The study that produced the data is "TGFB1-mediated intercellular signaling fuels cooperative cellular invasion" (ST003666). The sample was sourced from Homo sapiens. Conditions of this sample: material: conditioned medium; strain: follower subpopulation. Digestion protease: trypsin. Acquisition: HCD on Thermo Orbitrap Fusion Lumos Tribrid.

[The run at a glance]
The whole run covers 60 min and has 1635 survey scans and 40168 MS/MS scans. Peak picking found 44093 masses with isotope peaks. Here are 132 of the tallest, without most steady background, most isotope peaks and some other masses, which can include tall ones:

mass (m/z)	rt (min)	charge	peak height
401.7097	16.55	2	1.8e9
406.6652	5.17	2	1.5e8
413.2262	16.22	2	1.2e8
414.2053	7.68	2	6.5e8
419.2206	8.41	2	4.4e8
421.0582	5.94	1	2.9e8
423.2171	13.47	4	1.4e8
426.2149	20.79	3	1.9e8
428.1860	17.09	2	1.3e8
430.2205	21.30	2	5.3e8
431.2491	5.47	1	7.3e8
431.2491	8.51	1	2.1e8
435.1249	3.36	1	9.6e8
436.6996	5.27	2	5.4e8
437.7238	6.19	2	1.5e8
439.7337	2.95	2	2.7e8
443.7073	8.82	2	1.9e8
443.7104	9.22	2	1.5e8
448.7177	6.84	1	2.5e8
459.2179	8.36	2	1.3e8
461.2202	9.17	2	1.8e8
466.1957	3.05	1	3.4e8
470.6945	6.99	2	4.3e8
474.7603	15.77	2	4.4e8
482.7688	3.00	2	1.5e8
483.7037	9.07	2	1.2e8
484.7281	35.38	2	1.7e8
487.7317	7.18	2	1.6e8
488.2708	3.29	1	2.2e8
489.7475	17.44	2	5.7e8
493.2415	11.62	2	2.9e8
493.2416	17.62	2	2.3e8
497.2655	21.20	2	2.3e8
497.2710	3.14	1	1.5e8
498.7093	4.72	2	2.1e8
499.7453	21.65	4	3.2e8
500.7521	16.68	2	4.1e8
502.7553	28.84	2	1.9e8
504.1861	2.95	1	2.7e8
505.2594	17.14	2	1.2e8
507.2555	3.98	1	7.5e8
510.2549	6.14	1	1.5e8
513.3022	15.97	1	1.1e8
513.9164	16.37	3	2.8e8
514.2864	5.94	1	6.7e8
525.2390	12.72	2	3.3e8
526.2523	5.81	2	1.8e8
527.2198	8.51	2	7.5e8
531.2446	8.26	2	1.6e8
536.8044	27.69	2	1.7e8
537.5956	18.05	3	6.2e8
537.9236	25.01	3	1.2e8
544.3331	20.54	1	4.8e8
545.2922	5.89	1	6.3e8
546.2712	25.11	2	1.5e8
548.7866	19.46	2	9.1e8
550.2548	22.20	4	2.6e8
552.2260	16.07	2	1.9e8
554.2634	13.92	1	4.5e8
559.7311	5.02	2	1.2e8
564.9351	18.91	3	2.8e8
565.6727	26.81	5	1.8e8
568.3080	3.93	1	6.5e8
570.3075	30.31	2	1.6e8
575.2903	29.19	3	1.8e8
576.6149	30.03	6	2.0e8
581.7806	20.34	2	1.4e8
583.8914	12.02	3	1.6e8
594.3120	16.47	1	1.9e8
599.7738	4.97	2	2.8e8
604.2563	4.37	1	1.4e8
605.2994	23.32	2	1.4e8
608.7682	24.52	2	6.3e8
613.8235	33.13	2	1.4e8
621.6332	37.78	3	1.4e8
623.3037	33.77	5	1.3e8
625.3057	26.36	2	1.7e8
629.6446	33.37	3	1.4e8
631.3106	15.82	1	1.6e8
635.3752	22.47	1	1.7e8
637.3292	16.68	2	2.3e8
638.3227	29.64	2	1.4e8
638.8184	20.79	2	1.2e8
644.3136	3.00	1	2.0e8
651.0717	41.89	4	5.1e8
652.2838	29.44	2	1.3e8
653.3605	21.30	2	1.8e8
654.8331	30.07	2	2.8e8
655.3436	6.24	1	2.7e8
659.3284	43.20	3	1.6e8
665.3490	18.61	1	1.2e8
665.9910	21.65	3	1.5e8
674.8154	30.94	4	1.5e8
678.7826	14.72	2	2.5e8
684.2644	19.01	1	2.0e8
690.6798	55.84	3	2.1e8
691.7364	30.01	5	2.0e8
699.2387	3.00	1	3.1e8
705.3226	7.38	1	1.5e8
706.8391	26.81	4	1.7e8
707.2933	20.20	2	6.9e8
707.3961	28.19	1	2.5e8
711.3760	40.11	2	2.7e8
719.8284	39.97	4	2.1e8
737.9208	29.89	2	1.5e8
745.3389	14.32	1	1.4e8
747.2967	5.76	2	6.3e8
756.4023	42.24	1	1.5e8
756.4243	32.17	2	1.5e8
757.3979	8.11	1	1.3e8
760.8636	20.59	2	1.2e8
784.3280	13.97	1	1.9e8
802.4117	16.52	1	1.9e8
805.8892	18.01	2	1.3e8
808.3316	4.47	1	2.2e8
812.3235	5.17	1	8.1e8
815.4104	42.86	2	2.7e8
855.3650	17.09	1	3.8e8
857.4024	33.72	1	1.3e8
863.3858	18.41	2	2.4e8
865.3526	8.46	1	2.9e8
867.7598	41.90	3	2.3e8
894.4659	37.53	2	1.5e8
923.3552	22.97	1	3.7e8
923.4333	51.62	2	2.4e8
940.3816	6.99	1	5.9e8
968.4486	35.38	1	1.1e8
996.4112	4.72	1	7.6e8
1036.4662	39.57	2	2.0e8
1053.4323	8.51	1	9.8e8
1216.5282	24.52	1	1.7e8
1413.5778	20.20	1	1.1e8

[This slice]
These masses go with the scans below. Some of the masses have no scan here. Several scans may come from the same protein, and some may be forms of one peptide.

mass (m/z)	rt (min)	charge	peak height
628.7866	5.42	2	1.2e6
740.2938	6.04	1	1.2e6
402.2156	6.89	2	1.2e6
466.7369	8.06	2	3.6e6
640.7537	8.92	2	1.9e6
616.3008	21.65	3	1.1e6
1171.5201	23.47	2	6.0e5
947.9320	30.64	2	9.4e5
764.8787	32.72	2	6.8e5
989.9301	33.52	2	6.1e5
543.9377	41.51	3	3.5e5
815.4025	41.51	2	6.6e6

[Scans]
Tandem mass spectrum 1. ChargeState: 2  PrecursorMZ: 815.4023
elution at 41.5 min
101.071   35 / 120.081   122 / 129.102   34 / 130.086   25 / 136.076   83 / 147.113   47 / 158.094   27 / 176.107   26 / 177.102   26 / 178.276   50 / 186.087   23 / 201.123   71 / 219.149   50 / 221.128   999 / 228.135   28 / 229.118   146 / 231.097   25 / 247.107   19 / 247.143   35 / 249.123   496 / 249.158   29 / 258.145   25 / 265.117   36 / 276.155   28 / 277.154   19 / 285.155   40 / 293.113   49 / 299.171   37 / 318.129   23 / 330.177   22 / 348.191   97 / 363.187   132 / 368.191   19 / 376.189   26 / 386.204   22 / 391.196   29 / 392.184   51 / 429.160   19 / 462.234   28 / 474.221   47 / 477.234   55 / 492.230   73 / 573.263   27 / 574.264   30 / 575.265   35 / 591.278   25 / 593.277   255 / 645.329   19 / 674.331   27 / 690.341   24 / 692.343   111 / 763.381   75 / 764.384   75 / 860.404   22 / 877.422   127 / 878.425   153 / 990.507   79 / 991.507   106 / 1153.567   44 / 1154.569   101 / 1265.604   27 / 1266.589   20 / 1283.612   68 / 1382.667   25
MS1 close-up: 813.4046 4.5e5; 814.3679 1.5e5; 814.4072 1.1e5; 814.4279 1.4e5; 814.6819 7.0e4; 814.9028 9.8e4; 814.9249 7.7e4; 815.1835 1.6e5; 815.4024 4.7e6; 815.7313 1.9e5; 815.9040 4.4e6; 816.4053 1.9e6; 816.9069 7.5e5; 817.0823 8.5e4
Call: TFVEYLNAVTESEK [confident, 99%]
Protein: a variant or close relative of Agrin (AGRN, O00468)
Annotation: imm(F) 120.081; y1-H2O 129.102; y1-NH3 130.086; imm(Y) 136.076; y1 147.113; internal NA-CO 158.094; internal NA 186.087; internal VT 201.123; internal FV-CO 219.149; a2 221.128; internal LN 228.135; internal VE 229.118; internal TE 231.097; internal FV 247.143; b2 249.123; internal YL-CO 249.158; y2-H2O 258.145; internal EY-CO 265.117; y2 276.155; internal YL 277.154; internal NAV 285.155; internal EY 293.113; internal LNA 299.171; internal TES 318.129; b3-H2O 330.177; b3 348.191; y3 363.187; internal FVE 376.189; internal NAVT 386.204; internal YLN 391.196; internal YLNA 462.234; y4-H2O 474.221; b4 477.234; y4 492.230; y5-H2O 575.265; y5 593.277; y6-H2O 674.331; y6 692.343; y7 763.381; y8-NH3 860.404; y8 877.422; y9 990.507; y10 1153.567

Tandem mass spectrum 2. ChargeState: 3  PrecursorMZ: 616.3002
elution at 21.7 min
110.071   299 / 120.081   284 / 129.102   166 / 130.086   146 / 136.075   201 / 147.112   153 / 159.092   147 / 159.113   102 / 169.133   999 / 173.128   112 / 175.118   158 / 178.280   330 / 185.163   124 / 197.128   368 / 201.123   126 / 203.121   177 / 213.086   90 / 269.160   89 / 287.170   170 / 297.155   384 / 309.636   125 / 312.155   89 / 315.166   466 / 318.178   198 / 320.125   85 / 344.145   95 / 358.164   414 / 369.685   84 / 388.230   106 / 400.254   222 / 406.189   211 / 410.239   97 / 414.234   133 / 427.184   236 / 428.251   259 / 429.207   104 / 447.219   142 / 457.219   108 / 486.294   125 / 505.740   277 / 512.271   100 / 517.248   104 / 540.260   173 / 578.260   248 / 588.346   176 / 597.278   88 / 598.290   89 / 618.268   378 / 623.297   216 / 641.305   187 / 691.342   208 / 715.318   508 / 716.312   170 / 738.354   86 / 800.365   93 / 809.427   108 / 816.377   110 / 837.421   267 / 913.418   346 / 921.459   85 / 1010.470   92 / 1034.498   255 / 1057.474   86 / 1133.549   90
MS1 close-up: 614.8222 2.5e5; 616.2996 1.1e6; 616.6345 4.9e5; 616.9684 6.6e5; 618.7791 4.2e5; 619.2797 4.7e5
Call: PGTHFTPVPPTPPDAC(cam)R [confident, 99%]
Protein: Agrin (AGRN, O00468)
Annotation: imm(H) 110.071; imm(F) 120.081; y1 175.118; y5^2 309.636; b6-H2O^2 312.155; y6^2 358.164; b7^2 369.685; y3 406.189; y8^2 457.219; y9^2 505.740; b5 540.260; y5 618.268; b6-H2O 623.297; b6 641.305; y6 715.318; b7 738.354; a8 809.427; y7 816.377; b8 837.421; y8 913.418; y9 1010.470

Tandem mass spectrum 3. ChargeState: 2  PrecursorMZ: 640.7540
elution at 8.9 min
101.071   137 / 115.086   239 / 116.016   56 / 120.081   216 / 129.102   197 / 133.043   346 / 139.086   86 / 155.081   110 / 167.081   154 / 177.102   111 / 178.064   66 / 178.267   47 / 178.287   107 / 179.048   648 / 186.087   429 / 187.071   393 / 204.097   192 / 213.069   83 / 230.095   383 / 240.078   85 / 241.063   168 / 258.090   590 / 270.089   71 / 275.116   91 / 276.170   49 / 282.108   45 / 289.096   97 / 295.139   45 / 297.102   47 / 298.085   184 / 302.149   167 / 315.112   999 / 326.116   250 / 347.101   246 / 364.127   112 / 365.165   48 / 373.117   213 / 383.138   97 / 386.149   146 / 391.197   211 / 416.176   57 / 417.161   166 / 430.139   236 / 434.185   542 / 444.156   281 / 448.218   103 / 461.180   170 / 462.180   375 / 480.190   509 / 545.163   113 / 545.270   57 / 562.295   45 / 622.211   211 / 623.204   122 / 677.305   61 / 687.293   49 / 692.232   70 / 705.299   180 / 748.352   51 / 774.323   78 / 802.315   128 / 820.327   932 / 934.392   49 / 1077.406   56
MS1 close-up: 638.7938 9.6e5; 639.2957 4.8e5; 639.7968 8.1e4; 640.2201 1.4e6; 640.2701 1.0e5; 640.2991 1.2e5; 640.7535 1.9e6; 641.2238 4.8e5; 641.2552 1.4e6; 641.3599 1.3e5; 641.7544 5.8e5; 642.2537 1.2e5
Call: KFDGPC(cam)DPC(cam)QG [confident, 99%]
Protein: Agrin (AGRN, O00468)
Annotation: imm(Q) 101.071; imm(F) 120.081; imm(C(cam)) 133.043; y2-H2O 186.087; y2-NH3 187.071; y2 204.097; b2 276.170; internal GPC(cam) 315.112; y3-NH3 347.101; y3 364.127; internal PC(cam)D 373.117; internal PC(cam)Q 386.149; b3 391.197; internal DGPC(cam) 430.139; y4-NH3 444.156; b4 448.218; y4 461.180; b5 545.270; a6 677.305; b6-H2O 687.293; b6 705.299; b7-H2O 802.315; b7 820.327; b9 1077.406

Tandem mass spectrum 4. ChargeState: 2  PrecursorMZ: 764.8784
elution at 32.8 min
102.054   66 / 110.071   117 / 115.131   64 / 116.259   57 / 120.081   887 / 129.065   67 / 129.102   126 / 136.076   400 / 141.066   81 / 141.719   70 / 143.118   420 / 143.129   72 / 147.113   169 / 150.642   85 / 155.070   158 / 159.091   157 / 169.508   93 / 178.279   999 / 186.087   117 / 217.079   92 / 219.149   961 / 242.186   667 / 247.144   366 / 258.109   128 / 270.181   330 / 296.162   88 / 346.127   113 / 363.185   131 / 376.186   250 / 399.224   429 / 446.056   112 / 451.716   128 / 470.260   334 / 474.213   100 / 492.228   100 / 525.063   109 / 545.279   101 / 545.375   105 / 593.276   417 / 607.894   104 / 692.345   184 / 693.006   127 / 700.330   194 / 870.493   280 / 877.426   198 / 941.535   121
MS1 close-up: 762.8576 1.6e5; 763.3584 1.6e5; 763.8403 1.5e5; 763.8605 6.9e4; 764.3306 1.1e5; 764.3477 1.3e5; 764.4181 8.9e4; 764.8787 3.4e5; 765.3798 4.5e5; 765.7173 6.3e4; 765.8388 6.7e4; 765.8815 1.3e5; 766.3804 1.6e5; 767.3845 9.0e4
Against scan 1, this peptide measures about 101.05 Da lighter. The peaks in common include scan 1's y1, y3, y4, y5, y6 and y8. Shifted by that mass: that scan's b3 to 247.144 (b2 here), b4 to 376.186 (b3 here).
Call: FVEYLNAVTESEK [confident, 99%]
Protein: a variant or close relative of Agrin (AGRN, O00468)
Annotation: imm(E) 102.054; imm(F) 120.081; y1-H2O 129.102; imm(Y) 136.076; y1 147.113; a2 219.149; b2 247.144; internal ESE 346.127; y3 363.185; b3 376.186; y4 492.228; y5 593.276; y6 692.345; y8 877.426

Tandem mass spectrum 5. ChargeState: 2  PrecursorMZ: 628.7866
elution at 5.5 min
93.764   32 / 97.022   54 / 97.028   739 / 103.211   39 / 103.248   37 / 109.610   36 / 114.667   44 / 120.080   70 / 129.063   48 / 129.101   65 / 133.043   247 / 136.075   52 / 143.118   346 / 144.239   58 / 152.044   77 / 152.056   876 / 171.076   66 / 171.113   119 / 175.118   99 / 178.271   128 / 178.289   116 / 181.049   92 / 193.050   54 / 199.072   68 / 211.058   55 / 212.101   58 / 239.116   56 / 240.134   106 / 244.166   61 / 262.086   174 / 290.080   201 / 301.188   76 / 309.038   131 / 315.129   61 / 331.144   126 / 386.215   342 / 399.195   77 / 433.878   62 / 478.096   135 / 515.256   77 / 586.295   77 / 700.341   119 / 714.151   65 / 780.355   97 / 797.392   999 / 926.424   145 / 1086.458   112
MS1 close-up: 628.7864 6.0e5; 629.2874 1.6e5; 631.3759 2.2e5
Call: AVC(cam)EPNAEGPGR [confident, 99%]
Protein: Agrin (AGRN, O00468)
Annotation: imm(C(cam)) 133.043; a2 143.118; b2 171.113; y1 175.118; internal GPG 212.101; internal NAE 315.129; b3 331.144; y4 386.215; y8^2 399.195; y5 515.256; y6 586.295; y7 700.341; y8-NH3 780.355; y8 797.392; y9 926.424; y10 1086.458

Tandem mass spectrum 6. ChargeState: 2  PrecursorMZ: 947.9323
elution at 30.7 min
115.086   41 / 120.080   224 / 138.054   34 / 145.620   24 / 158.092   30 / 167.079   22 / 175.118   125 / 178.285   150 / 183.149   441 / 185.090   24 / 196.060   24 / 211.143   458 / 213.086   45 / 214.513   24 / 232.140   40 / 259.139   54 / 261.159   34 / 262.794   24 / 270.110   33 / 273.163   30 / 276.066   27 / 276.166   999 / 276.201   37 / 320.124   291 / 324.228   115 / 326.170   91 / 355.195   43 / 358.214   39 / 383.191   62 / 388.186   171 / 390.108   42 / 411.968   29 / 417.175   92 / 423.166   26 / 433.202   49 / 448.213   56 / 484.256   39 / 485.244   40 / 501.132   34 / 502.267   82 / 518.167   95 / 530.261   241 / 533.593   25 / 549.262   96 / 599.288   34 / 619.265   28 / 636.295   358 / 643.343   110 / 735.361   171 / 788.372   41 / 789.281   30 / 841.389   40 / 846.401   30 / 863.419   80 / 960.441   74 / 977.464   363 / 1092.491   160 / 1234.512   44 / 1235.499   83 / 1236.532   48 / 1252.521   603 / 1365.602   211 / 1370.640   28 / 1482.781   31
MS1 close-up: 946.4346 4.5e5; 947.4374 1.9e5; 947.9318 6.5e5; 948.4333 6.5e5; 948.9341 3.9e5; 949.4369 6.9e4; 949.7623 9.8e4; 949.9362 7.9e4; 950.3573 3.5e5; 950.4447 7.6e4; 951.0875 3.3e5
Call: FGDPLIC(cam)DNQVSTGDTR [confident, 99%]
Protein: Agrin (AGRN, O00468)
Annotation: imm(F) 120.080; y1-NH3 158.092; y1 175.118; internal PL-CO 183.149; internal DP-CO 185.090; internal PL 211.143; internal DP 213.086; y2-NH3 259.139; internal GDP 270.110; internal C(cam)D 276.066; y2 276.166; b3 320.124; internal PLI 324.228; internal DPL 326.170; internal GDPL 383.191; internal C(cam)DN 390.108; b4 417.175; y4 448.213; internal PLIC(cam) 484.256; a5 502.267; internal C(cam)DNQ 518.167; b5 530.261; y5 549.262; internal PLIC(cam)D 599.288; y6-NH3 619.265; y6 636.295; b6 643.343; y7 735.361; y14^2 788.372; y8-NH3 846.401; y8 863.419; y9-NH3 960.441; y9 977.464; y10 1092.491; y11-H2O 1234.512; y11-NH3 1235.499; y11 1252.521; y12 1365.602

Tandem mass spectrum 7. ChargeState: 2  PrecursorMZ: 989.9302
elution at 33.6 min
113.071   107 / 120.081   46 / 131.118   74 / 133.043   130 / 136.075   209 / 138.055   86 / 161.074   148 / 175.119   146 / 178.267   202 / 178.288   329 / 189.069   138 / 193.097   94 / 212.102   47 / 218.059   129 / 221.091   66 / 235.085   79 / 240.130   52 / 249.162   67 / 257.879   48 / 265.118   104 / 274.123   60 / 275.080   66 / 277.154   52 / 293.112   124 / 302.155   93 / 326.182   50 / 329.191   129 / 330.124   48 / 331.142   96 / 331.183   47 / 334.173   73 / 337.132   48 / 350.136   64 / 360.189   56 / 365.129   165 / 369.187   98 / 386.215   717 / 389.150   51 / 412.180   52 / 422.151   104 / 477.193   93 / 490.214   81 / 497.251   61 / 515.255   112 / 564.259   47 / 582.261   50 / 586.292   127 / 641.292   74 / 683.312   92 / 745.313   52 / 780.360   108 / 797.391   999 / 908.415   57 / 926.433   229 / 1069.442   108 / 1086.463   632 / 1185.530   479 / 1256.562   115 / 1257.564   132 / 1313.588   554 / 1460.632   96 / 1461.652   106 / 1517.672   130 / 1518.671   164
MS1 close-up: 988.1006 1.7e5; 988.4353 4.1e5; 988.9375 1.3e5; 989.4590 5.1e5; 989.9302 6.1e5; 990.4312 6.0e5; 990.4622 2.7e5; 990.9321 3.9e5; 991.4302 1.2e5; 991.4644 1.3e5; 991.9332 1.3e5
Against scan 5, the neutral mass is about 722.29 Da heavier. Recurring here: that scan's y1, y4, y5, y6, y8, y9 and y10.
Call: GMLC(cam)GFGAVC(cam)EPNAEGPGR [confident, 99%]
Protein: Agrin (AGRN, O00468)
Annotation: imm(F) 120.081; imm(C(cam)) 133.043; a2 161.074; y1 175.119; b2 189.069; internal PN 212.102; internal C(cam)G 218.059; internal LC(cam) 274.123; b3 302.155; y3 329.191; internal LC(cam)G 331.142; internal C(cam)GF 365.129; y4-NH3 369.187; y4 386.215; internal VC(cam)E 389.150; internal EPNA 412.180; internal C(cam)GFG 422.151; y5-H2O 497.251; y5 515.255; y6 586.292; y7-NH3 683.312; y8-NH3 780.360; y8 797.391; y9-H2O 908.415; y9 926.433; y10-NH3 1069.442; y10 1086.463; y11 1185.530; y12 1256.562; y12 13C 1257.564; y13 1313.588; y15 1517.672; y15 13C 1518.671

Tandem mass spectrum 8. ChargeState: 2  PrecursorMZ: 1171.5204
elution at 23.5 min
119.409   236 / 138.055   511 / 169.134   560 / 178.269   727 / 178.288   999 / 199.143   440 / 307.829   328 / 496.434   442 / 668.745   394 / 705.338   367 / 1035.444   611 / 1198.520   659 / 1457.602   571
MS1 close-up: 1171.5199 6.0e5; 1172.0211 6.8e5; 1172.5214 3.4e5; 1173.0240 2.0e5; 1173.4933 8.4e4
Call: VVAPVC(cam)GSDASTYSNEC(cam)ELQR [possible, 60%]
Protein: Agrin (AGRN, O00468), if the peptide is right
Annotation: b2 199.143; y5 705.338; y8 1035.444; y9 1198.520

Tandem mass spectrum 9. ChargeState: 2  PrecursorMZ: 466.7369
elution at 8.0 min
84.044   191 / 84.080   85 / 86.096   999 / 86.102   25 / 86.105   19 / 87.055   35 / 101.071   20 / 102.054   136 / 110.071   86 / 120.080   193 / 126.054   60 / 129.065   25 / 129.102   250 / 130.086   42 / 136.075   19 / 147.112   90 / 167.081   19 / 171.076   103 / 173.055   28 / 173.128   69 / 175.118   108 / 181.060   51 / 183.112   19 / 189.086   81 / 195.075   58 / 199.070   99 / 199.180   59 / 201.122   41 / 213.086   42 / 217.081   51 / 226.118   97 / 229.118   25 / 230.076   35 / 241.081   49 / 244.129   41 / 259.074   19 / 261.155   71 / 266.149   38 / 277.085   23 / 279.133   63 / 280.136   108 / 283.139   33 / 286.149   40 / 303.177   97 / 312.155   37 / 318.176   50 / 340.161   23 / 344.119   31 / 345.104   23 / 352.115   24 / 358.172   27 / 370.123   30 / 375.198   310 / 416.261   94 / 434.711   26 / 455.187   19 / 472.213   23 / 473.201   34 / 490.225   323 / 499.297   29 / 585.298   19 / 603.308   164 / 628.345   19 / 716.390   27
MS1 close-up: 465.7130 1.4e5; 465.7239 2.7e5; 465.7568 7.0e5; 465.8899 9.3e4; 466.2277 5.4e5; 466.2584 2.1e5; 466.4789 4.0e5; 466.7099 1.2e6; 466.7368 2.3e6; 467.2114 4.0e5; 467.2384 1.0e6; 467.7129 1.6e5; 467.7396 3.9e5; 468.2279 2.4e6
Call: ESLLDGGNK [confident, 99%]
Protein: Agrin (AGRN, O00468)
Annotation: imm(E-H2O) 84.044; imm(K-NH3) 84.080; imm(L/I) 86.096; imm(N) 87.055; a1 102.054; y1-H2O 129.102; y1-NH3 130.086; y1 147.112; internal DG 173.055; internal SL-CO 173.128; internal SL-H2O 183.112; a2 189.086; b2-H2O 199.070; internal SL 201.122; b2 217.081; internal LD 229.118; internal DGG 230.076; y2-NH3 244.129; y2 261.155; b3-H2O 312.155; y3 318.176; internal DGGN 344.119; y4-NH3 358.172; y4 375.198; y5-H2O 472.213; y5-NH3 473.201; y5 490.225; y6-H2O 585.298; y6 603.308; y7 716.390

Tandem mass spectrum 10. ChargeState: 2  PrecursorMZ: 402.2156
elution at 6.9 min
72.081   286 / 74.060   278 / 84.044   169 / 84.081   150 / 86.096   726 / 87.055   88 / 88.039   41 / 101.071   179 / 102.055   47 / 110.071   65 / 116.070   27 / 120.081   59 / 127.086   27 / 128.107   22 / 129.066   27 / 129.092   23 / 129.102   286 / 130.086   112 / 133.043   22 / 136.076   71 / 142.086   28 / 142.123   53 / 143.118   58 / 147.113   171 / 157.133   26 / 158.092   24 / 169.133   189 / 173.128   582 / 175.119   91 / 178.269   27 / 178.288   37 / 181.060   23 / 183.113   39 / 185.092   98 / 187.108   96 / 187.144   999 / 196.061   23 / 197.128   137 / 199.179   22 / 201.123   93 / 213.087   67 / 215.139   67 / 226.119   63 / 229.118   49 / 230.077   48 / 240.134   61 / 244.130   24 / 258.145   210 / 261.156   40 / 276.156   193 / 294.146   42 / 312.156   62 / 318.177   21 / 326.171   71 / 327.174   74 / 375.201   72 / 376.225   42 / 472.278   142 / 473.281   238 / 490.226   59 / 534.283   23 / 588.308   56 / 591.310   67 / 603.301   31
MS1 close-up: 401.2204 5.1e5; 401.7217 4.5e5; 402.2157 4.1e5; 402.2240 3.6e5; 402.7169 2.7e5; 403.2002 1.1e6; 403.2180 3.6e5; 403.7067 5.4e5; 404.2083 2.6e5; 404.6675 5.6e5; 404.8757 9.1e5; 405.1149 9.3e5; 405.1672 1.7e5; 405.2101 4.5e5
Relative to scan 9, the neutral mass is about 129.04 Da lighter. Recurring here: scan 9's y1, y2, y3, y4 and y5.
Call: SLLDGGNK [probable, 95%]
Protein: Agrin (AGRN, O00468)
Annotation: imm(K-NH3) 84.081; imm(L/I) 86.096; imm(N) 87.055; imm(D) 88.039; y1-H2O 129.102; y1-NH3 130.086; y1 147.113; a2 173.128; b2-H2O 183.113; b2 201.123; internal DGG 230.077; y2-NH3 244.130; y2 261.156; y3 318.177; y4 375.201; y5 490.226

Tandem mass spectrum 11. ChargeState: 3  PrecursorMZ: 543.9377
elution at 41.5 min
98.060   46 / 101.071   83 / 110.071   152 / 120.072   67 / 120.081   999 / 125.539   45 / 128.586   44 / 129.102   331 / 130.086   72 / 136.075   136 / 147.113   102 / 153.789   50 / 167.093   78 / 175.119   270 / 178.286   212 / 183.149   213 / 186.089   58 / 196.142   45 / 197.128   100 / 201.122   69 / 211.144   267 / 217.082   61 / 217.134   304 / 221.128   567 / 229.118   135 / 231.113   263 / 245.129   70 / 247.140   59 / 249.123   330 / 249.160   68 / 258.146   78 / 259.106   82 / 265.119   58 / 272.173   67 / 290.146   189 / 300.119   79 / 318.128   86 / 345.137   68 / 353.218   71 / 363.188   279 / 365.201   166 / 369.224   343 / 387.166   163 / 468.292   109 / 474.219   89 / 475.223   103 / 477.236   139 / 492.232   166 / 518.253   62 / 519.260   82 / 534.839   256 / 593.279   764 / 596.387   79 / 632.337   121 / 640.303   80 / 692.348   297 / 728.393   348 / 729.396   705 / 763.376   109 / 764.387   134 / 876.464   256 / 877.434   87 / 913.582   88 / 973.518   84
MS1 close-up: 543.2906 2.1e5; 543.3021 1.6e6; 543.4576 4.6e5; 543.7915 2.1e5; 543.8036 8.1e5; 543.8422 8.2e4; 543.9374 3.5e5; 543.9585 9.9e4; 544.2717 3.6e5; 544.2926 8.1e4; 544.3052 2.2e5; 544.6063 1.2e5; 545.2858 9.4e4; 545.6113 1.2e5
The same neutral mass as scan 1, at another charge and at about the same time. Shared peaks include that scan's b4, y1, y3, y4, y5, y6, y7 and y8.
Call: TFVEYLNAVTESEK [confident, 99%]
Protein: a variant or close relative of Agrin (AGRN, O00468)
Annotation: imm(F) 120.081; y1-H2O 129.102; y1-NH3 130.086; imm(Y) 136.075; y1 147.113; internal NA 186.089; internal VT 201.122; internal ES 217.082; a2 221.128; internal VE 229.118; b2-H2O 231.113; b2 249.123; y2-H2O 258.146; internal TES-H2O 300.119; internal TES 318.128; y3 363.188; y4-H2O 474.219; b4 477.236; y4 492.232; y5 593.279; b5 640.303; y6 692.348; y7 763.376; y8 877.434

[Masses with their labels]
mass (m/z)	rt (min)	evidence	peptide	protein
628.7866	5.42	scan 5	AVC(cam)EPNAEGPGR	AGRN
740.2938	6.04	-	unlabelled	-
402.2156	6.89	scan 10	SLLDGGNK	AGRN
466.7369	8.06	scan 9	ESLLDGGNK	AGRN
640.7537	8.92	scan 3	KFDGPC(cam)DPC(cam)QG	AGRN
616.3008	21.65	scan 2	PGTHFTPVPPTPPDAC(cam)R	AGRN
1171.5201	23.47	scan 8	VVAPVC(cam)GSDASTYSNEC(cam)ELQR (uncertain)	AGRN, if the peptide is right
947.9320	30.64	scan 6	FGDPLIC(cam)DNQVSTGDTR	AGRN
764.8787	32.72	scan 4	FVEYLNAVTESEK	a variant or close relative of AGRN
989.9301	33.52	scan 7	GMLC(cam)GFGAVC(cam)EPNAEGPGR	AGRN
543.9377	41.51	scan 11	TFVEYLNAVTESEK	a variant or close relative of AGRN
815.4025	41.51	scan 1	TFVEYLNAVTESEK	a variant or close relative of AGRN

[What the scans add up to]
- Scans 1, 2, 3, 4, 5, 6, 7, 9, 10 and 11: 9 peptides of Agrin (AGRN, O00468) or of its close relatives. Scan 8 may belong here too.